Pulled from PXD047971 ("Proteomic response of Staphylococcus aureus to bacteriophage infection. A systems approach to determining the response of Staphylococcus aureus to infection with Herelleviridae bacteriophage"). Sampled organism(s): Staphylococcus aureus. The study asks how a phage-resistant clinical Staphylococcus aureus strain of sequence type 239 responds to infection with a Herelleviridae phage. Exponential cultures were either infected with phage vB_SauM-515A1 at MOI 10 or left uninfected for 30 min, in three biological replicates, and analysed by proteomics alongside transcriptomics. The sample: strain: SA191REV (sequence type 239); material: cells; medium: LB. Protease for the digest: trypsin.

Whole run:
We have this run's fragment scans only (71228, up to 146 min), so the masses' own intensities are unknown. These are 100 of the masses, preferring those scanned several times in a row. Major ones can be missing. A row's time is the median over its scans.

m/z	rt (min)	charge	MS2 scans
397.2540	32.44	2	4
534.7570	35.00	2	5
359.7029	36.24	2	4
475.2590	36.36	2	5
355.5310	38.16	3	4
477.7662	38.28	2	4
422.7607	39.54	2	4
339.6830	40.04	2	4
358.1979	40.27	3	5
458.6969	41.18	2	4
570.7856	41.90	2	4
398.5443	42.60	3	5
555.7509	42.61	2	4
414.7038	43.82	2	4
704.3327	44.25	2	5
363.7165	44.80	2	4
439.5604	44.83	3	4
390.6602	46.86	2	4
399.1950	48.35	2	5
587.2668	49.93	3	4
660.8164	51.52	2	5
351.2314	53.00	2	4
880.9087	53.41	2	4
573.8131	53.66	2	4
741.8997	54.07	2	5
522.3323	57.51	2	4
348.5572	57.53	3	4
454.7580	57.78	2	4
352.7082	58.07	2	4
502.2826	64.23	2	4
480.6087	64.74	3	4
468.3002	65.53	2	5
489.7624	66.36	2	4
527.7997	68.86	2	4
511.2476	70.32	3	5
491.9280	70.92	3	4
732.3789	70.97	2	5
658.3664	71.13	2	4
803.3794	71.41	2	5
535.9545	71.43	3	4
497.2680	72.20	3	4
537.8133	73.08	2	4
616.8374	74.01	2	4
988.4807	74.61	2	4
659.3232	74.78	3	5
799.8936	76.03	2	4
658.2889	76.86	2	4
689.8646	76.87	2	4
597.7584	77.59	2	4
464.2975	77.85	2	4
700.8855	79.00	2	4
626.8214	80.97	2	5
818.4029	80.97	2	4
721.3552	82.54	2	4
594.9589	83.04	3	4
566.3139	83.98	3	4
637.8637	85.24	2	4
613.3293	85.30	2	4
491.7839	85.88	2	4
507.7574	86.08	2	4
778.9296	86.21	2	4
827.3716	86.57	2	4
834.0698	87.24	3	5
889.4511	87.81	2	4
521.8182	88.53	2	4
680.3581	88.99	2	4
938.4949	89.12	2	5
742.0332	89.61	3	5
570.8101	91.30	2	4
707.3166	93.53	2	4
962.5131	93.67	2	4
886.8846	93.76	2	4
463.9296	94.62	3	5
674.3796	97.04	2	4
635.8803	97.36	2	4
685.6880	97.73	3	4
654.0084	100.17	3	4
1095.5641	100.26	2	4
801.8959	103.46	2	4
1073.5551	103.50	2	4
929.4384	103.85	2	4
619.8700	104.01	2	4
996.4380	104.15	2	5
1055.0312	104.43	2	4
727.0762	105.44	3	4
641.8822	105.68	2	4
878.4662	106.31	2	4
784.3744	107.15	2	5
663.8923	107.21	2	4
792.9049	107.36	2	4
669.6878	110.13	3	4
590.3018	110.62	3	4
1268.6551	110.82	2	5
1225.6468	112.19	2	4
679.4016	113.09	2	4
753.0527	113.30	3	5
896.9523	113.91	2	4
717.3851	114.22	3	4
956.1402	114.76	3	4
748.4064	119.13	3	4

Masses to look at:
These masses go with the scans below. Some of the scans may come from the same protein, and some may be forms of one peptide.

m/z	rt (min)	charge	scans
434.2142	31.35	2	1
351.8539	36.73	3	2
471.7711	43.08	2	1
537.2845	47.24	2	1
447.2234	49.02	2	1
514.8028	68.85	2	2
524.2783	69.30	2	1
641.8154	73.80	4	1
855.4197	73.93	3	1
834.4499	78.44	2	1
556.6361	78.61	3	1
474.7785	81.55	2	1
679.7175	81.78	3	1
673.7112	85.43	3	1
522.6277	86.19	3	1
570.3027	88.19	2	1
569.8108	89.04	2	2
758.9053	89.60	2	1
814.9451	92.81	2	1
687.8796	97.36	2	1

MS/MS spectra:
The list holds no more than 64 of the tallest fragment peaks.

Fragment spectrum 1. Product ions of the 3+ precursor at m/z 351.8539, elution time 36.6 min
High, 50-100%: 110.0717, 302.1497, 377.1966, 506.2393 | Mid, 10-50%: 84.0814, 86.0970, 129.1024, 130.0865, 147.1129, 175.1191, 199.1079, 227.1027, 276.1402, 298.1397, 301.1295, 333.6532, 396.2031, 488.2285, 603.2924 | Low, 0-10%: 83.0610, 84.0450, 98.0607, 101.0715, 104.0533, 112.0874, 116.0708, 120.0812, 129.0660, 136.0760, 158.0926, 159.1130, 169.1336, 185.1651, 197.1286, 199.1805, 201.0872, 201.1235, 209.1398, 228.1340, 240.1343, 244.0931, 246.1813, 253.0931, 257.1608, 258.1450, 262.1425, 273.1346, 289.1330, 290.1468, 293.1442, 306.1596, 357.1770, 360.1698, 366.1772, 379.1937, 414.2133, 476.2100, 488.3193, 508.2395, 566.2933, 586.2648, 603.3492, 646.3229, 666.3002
Possible sequences:
1) HYLHDIQK: confident
Ion assignments:
84.05,imm(Q-NH3)
84.08,imm(K-NH3)
86.10,imm(L/I)
101.07,imm(Q)
110.07,imm(H)
129.10,y1-H2O
130.09,y1-NH3
136.08,imm(Y)
147.11,y1
257.16,y2-H2O
258.15,y2-NH3
273.13,a2
276.14,b4++
301.13,b2
333.65,b5++
357.18,internal DIQ
366.18,internal LHD
396.20,b3-H2O
414.21,b3
666.30,b5

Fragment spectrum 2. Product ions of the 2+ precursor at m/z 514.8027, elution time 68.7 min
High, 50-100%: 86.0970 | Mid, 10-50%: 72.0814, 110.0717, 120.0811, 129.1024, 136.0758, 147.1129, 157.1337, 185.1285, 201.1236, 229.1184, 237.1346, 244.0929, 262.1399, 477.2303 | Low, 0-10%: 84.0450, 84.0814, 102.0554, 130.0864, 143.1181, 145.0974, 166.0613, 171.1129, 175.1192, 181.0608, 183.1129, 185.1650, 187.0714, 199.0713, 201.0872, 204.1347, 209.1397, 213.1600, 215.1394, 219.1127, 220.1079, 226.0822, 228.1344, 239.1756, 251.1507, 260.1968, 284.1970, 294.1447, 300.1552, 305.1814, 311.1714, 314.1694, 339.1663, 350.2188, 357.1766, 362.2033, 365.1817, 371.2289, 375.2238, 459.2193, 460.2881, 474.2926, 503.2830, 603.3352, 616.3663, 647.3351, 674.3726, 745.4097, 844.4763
Possible sequences:
1) AIVEINELK: confident
Ion assignments:
72.08,imm(V)
84.05,imm(E-H2O)
84.08,imm(K-NH3)
86.10,imm(L/I)
102.06,imm(E)
129.10,y1-H2O
130.09,y1-NH3
147.11,y1
157.13,a2
185.13,b2
185.17,internal IV-CO
201.12,internal VE-CO
213.16,internal IV
228.13,internal IN
229.12,internal VE
260.20,y2
284.20,b3
371.23,y3-H2O
503.28,y4
616.37,y5
745.41,y6
844.48,y7
Probable co-eluting peptide: ENLAEVLDK [z=2] - b2 244.09, y2 262.14, b3 357.18, y3 375.22, y4 474.29, y5 603.34, y6 674.37

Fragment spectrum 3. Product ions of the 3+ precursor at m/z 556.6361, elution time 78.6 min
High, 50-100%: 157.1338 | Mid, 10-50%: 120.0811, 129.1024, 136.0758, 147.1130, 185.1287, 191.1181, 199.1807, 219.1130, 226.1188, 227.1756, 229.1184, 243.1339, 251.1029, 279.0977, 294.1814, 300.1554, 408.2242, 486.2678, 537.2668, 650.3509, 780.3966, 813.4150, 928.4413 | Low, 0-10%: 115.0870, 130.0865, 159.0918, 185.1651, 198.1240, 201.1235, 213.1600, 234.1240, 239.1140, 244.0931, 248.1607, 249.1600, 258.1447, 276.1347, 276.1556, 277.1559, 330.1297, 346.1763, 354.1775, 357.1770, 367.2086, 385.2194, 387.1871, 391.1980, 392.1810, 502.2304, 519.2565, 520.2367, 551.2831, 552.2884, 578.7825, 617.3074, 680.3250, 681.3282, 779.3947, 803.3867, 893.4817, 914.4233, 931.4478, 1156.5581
Possible sequences:
1) IIIATPQQWMTHTK: confident
Ion assignments:
129.10,y1-H2O
130.09,y1-NH3
147.11,y1
159.09,imm(W)
199.18,a2
227.18,b2
248.16,y2
300.16,y5-H2O++
354.18,internal PQQ
367.21,y3-H2O
385.22,y3
486.27,y4
578.78,y9++
617.31,y5
803.39,y6
914.42,y7-NH3
931.45,y7
1156.56,y9

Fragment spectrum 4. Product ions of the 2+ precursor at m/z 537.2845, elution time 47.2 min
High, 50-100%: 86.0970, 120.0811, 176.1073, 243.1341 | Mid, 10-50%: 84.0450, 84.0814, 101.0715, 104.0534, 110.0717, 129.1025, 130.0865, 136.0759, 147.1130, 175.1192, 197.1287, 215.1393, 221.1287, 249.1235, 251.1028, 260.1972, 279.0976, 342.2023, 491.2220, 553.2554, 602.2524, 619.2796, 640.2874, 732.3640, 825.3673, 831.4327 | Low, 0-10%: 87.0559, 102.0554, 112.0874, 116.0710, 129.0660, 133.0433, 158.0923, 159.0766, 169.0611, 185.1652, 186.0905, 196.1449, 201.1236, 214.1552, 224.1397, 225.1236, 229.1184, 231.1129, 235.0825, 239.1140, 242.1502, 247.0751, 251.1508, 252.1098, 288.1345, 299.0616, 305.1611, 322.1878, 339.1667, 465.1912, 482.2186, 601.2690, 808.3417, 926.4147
Possible sequences:
1) IEVIQGGSDR: confident
Ion assignments:
84.05,imm(E-H2O)
86.10,imm(L/I)
101.07,imm(Q)
102.06,imm(E)
112.09,imm(R-NH3)
158.09,y1-NH3
175.12,y1
215.14,a2
225.12,b2-H2O
243.13,b2
342.20,b3
491.22,y5
601.27,y6-H2O
602.25,y6-NH3
619.28,y6
732.36,y7
831.43,y8
Probable co-eluting peptide: FTGQSAC(cam)FR [z=2] - b2 249.12, y2 322.19, y3 482.22, y4 553.26, y5 640.29, y7 825.37, y8 926.41

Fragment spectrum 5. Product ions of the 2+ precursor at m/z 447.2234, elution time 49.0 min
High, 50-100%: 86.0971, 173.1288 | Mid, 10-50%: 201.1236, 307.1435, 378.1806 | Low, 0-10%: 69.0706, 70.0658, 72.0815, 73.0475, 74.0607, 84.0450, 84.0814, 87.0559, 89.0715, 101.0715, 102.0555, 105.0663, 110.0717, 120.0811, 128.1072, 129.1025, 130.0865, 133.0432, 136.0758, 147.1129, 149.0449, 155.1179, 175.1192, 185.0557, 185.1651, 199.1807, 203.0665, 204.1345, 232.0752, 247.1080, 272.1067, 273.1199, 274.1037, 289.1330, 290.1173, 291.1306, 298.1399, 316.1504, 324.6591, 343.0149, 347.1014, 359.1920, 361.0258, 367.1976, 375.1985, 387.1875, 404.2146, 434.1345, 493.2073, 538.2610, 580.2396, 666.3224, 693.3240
Possible sequences:
1) SILSDAC(cam)K: confident
Ion assignments:
84.08,imm(K-NH3)
86.10,imm(L/I)
129.10,y1-H2O
130.09,y1-NH3
133.04,imm(C(cam))
147.11,y1
173.13,a2
185.06,internal SD-H2O
201.12,b2
203.07,internal SD
232.08,internal AC(cam)
247.11,y4++
274.10,internal SDA
289.13,y2-H2O
290.12,y2-NH3
298.14,internal LSD-H2O
307.14,y2
316.15,internal LSD
347.10,internal DAC(cam)
378.18,y3
387.19,internal LSDA
434.13,internal SDAC(cam)
493.21,y4
580.24,y5
693.32,y6

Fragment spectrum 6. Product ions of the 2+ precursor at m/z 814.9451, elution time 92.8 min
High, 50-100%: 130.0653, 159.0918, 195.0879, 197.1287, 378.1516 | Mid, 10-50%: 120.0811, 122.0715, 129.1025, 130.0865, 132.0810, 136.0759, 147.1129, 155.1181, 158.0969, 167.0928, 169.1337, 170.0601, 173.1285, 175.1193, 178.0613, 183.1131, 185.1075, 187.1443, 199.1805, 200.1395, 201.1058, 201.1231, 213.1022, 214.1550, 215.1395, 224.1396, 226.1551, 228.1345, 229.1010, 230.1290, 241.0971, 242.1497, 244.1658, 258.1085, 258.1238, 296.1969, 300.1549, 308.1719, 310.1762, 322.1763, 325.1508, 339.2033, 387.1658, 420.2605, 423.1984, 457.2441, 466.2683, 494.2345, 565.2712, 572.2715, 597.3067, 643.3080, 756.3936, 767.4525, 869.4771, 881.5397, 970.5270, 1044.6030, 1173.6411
Possible sequences:
1) GHIDAAIFNLGYLPK: confident
Ion assignments:
120.08,imm(F)
129.10,y1-H2O
130.09,y1-NH3
136.08,imm(Y)
147.11,y1
167.09,a2
195.09,b2
226.16,y2-H2O
244.17,y2
258.11,internal DAA
300.15,internal IDA
308.17,b3
423.20,b4
494.23,b5
565.27,b6
Probable co-eluting peptide: WAESNATIIADFYK [z=2] - b2 258.12, y2 310.18, b3 387.17, y3 457.24, y4 572.27, y5 643.31, y6 756.39, y7 869.48, y8 970.53

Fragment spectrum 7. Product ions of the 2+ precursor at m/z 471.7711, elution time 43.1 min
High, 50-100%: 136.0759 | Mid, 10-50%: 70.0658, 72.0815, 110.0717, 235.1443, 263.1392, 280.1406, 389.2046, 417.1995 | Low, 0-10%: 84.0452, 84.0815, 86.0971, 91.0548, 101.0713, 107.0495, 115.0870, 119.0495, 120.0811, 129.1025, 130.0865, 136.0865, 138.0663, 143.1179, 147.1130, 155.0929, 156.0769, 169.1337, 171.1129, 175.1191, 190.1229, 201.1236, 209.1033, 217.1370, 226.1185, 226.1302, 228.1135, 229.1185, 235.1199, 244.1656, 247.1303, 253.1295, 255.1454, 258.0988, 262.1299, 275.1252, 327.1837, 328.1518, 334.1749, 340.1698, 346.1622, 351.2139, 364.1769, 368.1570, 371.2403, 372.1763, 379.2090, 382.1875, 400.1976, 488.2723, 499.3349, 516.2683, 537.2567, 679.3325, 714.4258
Possible sequences:
1) VETNKPVR: unlikely
Ion assignments:
70.07,imm(P)
72.08,imm(V)
84.05,imm(E-H2O)
84.08,imm(K-NH3)
175.12,y1
201.12,a2
229.12,b2
371.24,y3
499.33,y4
714.43,y6

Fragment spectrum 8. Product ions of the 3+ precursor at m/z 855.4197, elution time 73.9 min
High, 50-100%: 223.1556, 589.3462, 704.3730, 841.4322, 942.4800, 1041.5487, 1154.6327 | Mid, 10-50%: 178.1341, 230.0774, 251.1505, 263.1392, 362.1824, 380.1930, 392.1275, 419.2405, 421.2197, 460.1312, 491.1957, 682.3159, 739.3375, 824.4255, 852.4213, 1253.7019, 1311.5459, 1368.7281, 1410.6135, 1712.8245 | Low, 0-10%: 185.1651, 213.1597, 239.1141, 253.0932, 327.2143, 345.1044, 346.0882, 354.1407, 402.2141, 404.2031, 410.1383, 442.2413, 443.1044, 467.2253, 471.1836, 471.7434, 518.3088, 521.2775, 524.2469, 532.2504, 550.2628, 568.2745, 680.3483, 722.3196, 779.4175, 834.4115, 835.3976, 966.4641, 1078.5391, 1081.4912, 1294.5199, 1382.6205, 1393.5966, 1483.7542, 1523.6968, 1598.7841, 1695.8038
Possible sequences:
1) HIESTNGINDDDVIVTHDAVRPF: confident
Ion assignments:
185.17,internal VI-CO
213.16,internal VI
223.16,a2
230.08,internal ND
239.11,internal TH
251.15,b2
253.09,internal HD
263.14,y2
327.21,internal AVR
345.10,internal NDD
346.09,internal DDD
354.14,internal THD
362.18,b3-H2O
380.19,b3
402.21,y3-NH3
419.24,y3
421.22,y7++
442.24,internal DAVR
460.13,internal NDDD
467.23,b4
471.74,y8++
518.31,y4
521.28,y9++
550.26,b5-H2O
568.27,b5
589.35,y5
682.32,b6
704.37,y6
739.34,b7
824.43,a8
834.41,b8-H2O
835.40,b8-NH3
841.43,y7
852.42,b8
942.48,y8
966.46,b9
1041.55,y9
1081.49,b10
1154.63,y10
1253.70,y11
1294.52,b12-NH3
1311.55,b12
1368.73,y12
1382.62,a13
1393.60,b13-NH3
1410.61,b13
1483.75,y13
1523.70,b14
1598.78,y14
1695.80,y15-NH3
1712.82,y15

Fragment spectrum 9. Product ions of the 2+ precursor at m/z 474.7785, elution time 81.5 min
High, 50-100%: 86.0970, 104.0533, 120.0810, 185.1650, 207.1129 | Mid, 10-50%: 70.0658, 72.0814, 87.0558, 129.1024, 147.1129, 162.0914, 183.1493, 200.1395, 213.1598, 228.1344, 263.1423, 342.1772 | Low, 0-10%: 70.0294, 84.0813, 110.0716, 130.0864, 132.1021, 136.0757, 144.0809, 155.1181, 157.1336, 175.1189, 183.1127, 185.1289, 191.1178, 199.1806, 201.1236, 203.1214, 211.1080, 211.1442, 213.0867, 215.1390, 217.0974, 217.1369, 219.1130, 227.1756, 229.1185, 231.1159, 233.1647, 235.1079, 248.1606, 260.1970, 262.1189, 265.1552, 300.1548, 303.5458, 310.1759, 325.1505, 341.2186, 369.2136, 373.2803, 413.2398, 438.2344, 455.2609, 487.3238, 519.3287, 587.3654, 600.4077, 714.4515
Possible sequences:
1) SFNINLLK: probable
Ion assignments:
84.08,imm(K-NH3)
86.10,imm(L/I)
87.06,imm(N)
120.08,imm(F)
129.10,y1-H2O
130.09,y1-NH3
147.11,y1
207.11,a2
217.10,b2-H2O
235.11,b2
260.20,y2
341.22,internal INL
342.18,internal NIN
373.28,y3
455.26,internal NINL
487.32,y4
600.41,y5
714.45,y6

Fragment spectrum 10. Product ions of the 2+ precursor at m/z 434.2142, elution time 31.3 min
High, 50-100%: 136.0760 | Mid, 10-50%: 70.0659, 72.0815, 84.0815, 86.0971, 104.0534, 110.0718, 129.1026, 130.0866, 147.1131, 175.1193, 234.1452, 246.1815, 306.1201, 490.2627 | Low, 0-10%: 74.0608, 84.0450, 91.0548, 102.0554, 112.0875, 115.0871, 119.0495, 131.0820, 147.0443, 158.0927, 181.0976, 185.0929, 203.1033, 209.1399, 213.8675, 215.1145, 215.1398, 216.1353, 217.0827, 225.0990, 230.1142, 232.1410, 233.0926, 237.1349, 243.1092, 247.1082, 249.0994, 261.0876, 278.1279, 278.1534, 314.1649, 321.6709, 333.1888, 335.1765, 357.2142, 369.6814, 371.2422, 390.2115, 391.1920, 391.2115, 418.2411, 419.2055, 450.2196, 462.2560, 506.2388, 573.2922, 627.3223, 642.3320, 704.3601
Possible sequences:
1) YNQSEVK: probable
Ion assignments:
72.08,imm(V)
84.05,imm(E-H2O)
84.08,imm(K-NH3)
102.06,imm(E)
129.10,y1-H2O
130.09,y1-NH3
136.08,imm(Y)
147.11,y1
246.18,y2
261.09,b2-NH3
357.21,y3-H2O
462.26,y4
573.29,y5-NH3
704.36,y6

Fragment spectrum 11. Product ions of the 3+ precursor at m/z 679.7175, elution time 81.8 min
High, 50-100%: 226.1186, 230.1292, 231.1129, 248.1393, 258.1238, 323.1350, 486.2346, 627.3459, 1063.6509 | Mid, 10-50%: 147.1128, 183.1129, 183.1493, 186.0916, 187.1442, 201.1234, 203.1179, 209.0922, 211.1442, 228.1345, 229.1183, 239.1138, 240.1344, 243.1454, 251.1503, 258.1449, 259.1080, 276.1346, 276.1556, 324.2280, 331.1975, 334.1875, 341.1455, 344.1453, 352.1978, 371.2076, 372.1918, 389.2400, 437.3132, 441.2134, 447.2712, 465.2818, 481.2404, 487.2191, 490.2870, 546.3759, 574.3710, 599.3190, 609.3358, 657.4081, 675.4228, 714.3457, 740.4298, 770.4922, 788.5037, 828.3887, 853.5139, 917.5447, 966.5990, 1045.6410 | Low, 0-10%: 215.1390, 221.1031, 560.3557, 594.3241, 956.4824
Possible sequences:
1) QFLDLDNKPILIHTLEK: likely
2) QFLDIDNKPILIHTIEK: unlikely
The I/L forms fit the peaks equally well.
Ion assignments, assuming the first:
147.11,y1
183.15,internal PI-CO
187.14,internal TL-CO
201.12,internal LD-CO
211.14,internal PI
215.14,internal TL
221.10,internal HT-H2O
229.12,internal LD
239.11,internal HT
243.15,internal NK
248.14,a2
251.15,internal IH
258.12,b2-H2O
258.14,y2-H2O
259.11,b2-NH3
276.13,b2
276.16,y2
324.23,internal PIL
334.19,internal IHT-H2O
344.15,internal DLD
352.20,internal IHT
371.21,b3-H2O
372.19,b3-NH3
389.24,y3
437.31,internal PILI
465.28,internal LIHT
481.24,internal HTLE
486.23,b4-H2O
487.22,b4-NH3
490.29,y4
574.37,internal PILIH
599.32,b5-H2O
609.34,y5-H2O
627.35,y5
675.42,internal PILIHT
714.35,b6-H2O
740.43,y6
828.39,b7-H2O
853.51,y7
956.48,b8-H2O
966.60,y8
1045.64,y9-H2O
1063.65,y9

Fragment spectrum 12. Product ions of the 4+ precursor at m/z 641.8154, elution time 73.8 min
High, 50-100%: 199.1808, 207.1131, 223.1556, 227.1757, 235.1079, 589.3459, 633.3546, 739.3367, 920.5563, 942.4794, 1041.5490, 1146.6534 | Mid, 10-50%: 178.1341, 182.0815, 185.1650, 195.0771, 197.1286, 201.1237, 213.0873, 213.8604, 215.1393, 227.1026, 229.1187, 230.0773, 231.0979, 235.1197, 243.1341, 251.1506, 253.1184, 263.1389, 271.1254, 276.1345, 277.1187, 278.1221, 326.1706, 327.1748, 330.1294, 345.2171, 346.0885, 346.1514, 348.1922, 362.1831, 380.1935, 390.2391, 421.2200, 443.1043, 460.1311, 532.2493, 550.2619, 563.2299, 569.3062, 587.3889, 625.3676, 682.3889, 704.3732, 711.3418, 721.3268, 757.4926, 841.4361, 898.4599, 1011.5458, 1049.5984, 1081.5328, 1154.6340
The same neutral mass as scan 8, at another charge and at about the same time. Shared peaks include that scan's y2, y5, y6, y7, y7++, y8, y9 and y10.
Possible sequences:
1) HIESTNGINDDDVIVTHDAVRPF: probable
Ion assignments:
223.16,a2
251.15,b2
263.14,y2
330.13,internal DDV
346.09,internal DDD
362.18,b3-H2O
380.19,b3
421.22,y7++
460.13,internal NDDD
532.25,b10-H2O++
550.26,b5-H2O
569.31,y10-NH3++
589.35,y5
704.37,y6
711.34,a7
721.33,b7-H2O
739.34,b7
841.44,y7
942.48,y8
1041.55,y9
1154.63,y10

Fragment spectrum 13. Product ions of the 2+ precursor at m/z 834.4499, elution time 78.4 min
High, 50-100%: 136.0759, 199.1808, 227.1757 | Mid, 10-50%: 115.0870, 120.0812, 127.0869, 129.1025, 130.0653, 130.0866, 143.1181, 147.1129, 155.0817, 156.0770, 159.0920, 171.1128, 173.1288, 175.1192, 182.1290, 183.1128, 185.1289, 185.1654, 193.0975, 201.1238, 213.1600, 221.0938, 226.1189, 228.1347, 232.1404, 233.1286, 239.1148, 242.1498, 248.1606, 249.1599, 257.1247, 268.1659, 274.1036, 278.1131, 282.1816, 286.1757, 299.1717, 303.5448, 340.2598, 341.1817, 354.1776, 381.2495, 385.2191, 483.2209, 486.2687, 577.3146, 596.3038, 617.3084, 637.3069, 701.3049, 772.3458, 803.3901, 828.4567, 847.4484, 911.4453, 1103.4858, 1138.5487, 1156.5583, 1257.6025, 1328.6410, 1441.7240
Same neutral mass as scan 3, in a different charge state and at about the same time. Shared peaks include scan 3's b2, y1, y2, y3, y4, y5, y6 and y9.
Possible sequences:
1) IIIATPQQWMTHTK: confident
Ion assignments:
129.10,y1-H2O
130.09,y1-NH3
147.11,y1
159.09,imm(W)
199.18,a2
227.18,b2
248.16,y2
268.17,internal IAT-H2O
286.18,internal IAT
340.26,b3
354.18,internal PQQ
385.22,y3
486.27,y4
617.31,y5
772.35,internal PQQWMT
803.39,y6
1138.55,y9-H2O
1156.56,y9
1257.60,y10
1328.64,y11
1441.72,y12

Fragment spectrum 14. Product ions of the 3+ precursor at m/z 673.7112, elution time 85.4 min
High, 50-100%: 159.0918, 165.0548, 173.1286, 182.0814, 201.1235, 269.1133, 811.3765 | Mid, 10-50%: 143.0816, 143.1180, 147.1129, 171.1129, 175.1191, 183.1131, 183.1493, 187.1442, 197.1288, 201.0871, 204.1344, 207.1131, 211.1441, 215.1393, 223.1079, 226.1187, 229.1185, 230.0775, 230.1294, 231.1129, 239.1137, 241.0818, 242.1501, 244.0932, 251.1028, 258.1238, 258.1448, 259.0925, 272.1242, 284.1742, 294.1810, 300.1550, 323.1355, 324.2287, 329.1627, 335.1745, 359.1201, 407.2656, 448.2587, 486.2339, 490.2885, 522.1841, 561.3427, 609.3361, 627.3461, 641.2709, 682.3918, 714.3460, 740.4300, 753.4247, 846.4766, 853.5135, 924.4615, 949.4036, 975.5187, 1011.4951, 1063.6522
Possible sequences:
1) QFLDLD(-h2o)NKPILIHTLEK: possible
2) QFLD(-h2o)LDNKPILIHTLEK: unlikely
3) QFLD(-h2o)IDNKPILIHTIEK: unlikely
Ion assignments, assuming the first:
147.11,y1
258.12,b2-H2O
258.14,y2-H2O
324.23,internal PIL
486.23,b4-H2O
490.29,y4
609.34,y5-H2O
627.35,y5
714.35,b6
740.43,y6
853.51,y7
1063.65,y9

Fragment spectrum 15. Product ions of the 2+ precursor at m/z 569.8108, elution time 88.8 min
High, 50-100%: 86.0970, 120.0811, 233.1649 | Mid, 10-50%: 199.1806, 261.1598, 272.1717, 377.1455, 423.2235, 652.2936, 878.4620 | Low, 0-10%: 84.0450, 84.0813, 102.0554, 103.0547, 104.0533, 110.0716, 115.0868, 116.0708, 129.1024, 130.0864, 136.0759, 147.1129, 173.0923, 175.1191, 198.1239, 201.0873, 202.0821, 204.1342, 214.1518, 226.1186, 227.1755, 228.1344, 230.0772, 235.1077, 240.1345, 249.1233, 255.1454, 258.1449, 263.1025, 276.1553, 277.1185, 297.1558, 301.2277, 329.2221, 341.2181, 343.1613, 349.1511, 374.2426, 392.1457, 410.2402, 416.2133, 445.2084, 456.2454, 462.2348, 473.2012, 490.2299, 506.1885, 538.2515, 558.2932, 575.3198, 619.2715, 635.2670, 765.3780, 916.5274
Possible sequences:
1) FILINDFEK: confident
Ion assignments:
84.05,imm(E-H2O)
84.08,imm(K-NH3)
86.10,imm(L/I)
102.06,imm(E)
120.08,imm(F)
129.10,y1-H2O
130.09,y1-NH3
147.11,y1
199.18,internal IL-CO
202.08,internal ND-CO
227.18,internal IL
228.13,internal IN
230.08,internal ND
233.16,a2
235.11,internal DF-CO
249.12,internal FE-CO
258.14,y2-H2O
261.16,b2
263.10,internal DF
276.16,y2
277.12,internal FE
341.22,internal LIN
343.16,internal IND
374.24,b3
377.15,internal NDF
392.15,internal DFE
423.22,y3
456.25,internal LIND
490.23,internal INDF
506.19,internal NDFE
538.25,y4
635.27,y5-NH3
652.29,y5
765.38,y6
878.46,y7

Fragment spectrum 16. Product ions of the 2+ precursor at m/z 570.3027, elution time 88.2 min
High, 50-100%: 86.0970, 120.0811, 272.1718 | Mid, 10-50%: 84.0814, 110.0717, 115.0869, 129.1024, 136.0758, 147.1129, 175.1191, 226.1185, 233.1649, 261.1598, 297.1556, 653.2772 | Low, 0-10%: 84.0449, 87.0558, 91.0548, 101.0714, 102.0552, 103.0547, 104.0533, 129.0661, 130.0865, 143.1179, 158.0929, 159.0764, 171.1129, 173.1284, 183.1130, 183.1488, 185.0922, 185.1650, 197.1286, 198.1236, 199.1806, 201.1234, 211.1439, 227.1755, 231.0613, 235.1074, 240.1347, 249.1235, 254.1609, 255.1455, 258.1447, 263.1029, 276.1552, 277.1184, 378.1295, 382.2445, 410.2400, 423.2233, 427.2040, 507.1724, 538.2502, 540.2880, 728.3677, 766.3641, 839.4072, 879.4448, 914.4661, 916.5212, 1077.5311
Against scan 15, this peptide measures about 0.98 Da heavier. Shared peaks include scan 15's b2, y1, y2, y3 and y4. Shifted by that mass: that scan's y5 to 653.28, y6 to 766.36, y7 to 879.44.
Possible sequences:
1) FILIN(deam)DFEK: confident
Ion assignments:
84.04,imm(E-H2O)
84.08,imm(K-NH3)
86.10,imm(L/I)
102.06,imm(E)
120.08,imm(F)
129.10,y1-H2O
130.09,y1-NH3
147.11,y1
199.18,internal IL-CO
227.18,internal IL
231.06,internal N(deam)D
233.16,a2
235.11,internal DF-CO
249.12,internal FE-CO
258.14,y2-H2O
261.16,b2
263.10,internal DF
276.16,y2
277.12,internal FE
378.13,internal N(deam)DF
423.22,y3
507.17,internal N(deam)DFE
538.25,y4
653.28,y5
766.36,y6
879.44,y7

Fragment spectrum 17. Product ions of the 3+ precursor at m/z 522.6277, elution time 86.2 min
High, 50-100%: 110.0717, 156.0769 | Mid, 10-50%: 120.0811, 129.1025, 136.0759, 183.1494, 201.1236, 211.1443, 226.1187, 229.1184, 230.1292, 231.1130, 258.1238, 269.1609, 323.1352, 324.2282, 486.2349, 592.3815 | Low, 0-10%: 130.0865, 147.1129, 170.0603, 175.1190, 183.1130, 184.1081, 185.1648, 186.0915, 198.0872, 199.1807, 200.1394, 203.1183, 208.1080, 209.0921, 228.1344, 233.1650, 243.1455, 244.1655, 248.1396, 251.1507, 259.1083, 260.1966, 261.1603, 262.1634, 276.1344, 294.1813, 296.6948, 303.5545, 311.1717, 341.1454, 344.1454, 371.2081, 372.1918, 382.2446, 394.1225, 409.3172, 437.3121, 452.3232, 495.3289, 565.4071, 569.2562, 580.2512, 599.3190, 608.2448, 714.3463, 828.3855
Possible sequences:
1) QFLDLDNKPILIH: likely
2) QFLDIDNKPILIH: unlikely
The I/L forms fit the peaks equally well.
Ion assignments, assuming the first:
110.07,imm(H)
120.08,imm(F)
156.08,y1
183.15,internal PI-CO
201.12,internal LD-CO
211.14,internal PI
229.12,internal LD
233.17,internal FL-CO
243.15,internal NK
248.14,a2
251.15,y2-H2O
258.12,b2-H2O
259.11,b2-NH3
261.16,internal FL
269.16,y2
276.13,b2
296.69,y5++
324.23,internal PIL
344.15,internal DLD
371.21,b3-H2O
372.19,b3-NH3
382.24,y3
437.31,internal PILI
452.32,internal KPIL
486.23,b4-H2O
495.33,y4
592.38,y5
599.32,b5-H2O
714.35,b6-H2O
828.39,b7-H2O

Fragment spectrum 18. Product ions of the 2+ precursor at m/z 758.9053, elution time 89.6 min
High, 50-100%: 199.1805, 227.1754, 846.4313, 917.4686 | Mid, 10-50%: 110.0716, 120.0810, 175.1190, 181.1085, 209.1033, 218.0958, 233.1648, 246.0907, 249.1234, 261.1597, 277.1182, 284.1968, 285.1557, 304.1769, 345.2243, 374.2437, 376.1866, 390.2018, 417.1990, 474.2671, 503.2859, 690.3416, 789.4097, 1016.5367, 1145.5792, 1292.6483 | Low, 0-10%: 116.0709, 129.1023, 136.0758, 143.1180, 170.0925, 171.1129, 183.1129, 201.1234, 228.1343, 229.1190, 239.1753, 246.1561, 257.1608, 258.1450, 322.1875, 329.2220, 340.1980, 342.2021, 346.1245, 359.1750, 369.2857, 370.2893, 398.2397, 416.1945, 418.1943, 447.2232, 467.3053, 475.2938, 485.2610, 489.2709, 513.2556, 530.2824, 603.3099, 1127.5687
Possible sequences:
1) HALLDYLSTLDQK: probable
Ion assignments:
110.07,imm(H)
129.10,y1-H2O
136.08,imm(Y)
181.11,a2
209.10,b2
257.16,y2-H2O
258.15,y2-NH3
304.18,b3-H2O
322.19,b3
390.20,y3
503.29,y4

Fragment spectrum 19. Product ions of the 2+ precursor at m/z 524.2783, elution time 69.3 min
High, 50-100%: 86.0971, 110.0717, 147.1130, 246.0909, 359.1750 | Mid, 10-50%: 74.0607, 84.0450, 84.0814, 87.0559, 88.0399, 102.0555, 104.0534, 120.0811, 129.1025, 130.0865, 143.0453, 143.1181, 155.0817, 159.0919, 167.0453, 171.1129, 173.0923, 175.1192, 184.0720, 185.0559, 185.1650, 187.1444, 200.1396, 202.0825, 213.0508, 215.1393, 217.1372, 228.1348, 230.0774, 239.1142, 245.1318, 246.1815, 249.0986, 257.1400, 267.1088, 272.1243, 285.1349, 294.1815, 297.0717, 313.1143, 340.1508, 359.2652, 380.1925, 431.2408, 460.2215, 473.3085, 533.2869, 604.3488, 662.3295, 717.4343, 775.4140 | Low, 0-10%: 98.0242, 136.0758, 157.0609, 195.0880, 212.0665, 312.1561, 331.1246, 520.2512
Possible sequences:
1) NDTIMNIVK: confident
Ion assignments:
74.06,imm(T)
84.08,imm(K-NH3)
86.10,imm(L/I)
87.06,a1
88.04,imm(D)
104.05,imm(M)
129.10,y1-H2O
130.09,y1-NH3
147.11,y1
202.08,a2
212.07,b2-H2O
213.05,b2-NH3
230.08,b2
246.18,y2
313.11,b3-H2O
331.12,b3
359.18,internal IMN
359.27,y3
460.22,internal TIMN
473.31,y4
604.35,y5
717.43,y6

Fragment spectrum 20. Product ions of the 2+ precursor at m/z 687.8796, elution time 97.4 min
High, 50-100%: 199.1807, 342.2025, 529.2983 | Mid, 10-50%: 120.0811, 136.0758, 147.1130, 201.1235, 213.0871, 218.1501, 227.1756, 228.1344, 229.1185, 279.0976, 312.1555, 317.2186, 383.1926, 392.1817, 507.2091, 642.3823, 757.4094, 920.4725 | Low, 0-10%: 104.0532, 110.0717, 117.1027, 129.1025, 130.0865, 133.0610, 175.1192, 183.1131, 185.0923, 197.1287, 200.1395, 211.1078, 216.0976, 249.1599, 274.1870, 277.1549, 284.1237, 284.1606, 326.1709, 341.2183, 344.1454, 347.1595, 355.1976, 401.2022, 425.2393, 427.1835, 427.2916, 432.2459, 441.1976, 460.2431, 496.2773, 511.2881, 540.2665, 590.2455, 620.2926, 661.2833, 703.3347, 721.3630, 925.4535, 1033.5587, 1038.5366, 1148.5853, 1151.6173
Possible sequences:
1) LLDLYDIPDVAK: confident
Ion assignments:
129.10,y1-H2O
130.09,y1-NH3
136.08,imm(Y)
147.11,y1
185.09,internal PD-CO
199.18,a2
200.14,y2-H2O
201.12,y2-NH3
213.09,internal PD
218.15,y2
227.18,b2
229.12,internal LD
249.16,internal LY-CO
277.15,internal LY
279.10,internal YD
312.16,internal PDV
317.22,y3
326.17,internal DIP
342.20,b3
383.19,internal PDVA
392.18,internal DLY
425.24,internal IPDV
432.25,y4
441.20,internal DIPD
507.21,internal DLYD
511.29,y5-H2O
529.30,y5
642.38,y6
757.41,y7
920.47,y8
1033.56,y9
1148.59,y10

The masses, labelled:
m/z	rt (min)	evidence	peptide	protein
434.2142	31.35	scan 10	YNQSEVK	Heptaprenyl diphosphate synthase (HEPPP synthase) subunit 1 family protein (X5EJX1)
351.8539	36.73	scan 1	HYLHDIQK	Heptaprenyl diphosphate synthase (HEPPP synthase) subunit 1 family protein (X5EJX1)
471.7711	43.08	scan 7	VETNKPVR (only a guess)	tarI1, if the peptide is right
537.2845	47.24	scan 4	IEVIQGGSDR	tarI1
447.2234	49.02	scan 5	SILSDAC(cam)K	tarI1
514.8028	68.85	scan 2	AIVEINELK	Heptaprenyl diphosphate synthase (HEPPP synthase) subunit 1 family protein (X5EJX1)
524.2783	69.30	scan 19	NDTIMNIVK	tarI1
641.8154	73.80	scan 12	HIESTNGINDDDVIVTHDAVRPF	tarI1
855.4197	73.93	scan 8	HIESTNGINDDDVIVTHDAVRPF	tarI1
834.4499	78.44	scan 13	IIIATPQQWMTHTK	tarI1
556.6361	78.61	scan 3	IIIATPQQWMTHTK	tarI1
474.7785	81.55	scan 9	SFNINLLK	tarI1
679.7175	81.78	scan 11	QFLDLDNKPILIHTLEK (I or L uncertain)	tarI1 (or a close relative)
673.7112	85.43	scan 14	QFLDLD(-h2o)NKPILIHTLEK (site uncertain)	tarI1 (or a close relative)
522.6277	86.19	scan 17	QFLDLDNKPILIH (I or L uncertain)	tarI1 (or a close relative)
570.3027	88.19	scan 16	FILIN(deam)DFEK	tarI1
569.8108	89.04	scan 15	FILINDFEK	tarI1
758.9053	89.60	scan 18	HALLDYLSTLDQK	ytqB
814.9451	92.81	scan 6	GHIDAAIFNLGYLPK	ytqB
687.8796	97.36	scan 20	LLDLYDIPDVAK	Heptaprenyl diphosphate synthase (HEPPP synthase) subunit 1 family protein (X5EJX1)

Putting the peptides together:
- Scans 1, 2, 10 and 20: 4 peptides of Heptaprenyl diphosphate synthase (HEPPP synthase) subunit 1 family protein (ACR79_00290, X5EJX1). These scans cover residues 34-45, 100-108 and 168-182 of its 190 residues.
- Scans 3, 4, 5, 8, 9, 11, 12, 13, 14, 15, 16, 17 and 19: 9 peptides of Ribitol-5-phosphate cytidylyltransferase 1 (tarI1, Q99WW8). These scans cover residues 23-62, 75-116, 171-178 and 190-197 of its 238 residues. 2 of the peptides could also come from a close relative. Scan 7 may belong here too.
- Scans 6 and 18: 2 peptides of 16S rRNA (Cytosine(1402)-N(4))-methyltransferase (ytqB, A0A0U1MN84). These scans cover residues 90-104 and 149-161 of its 187 residues.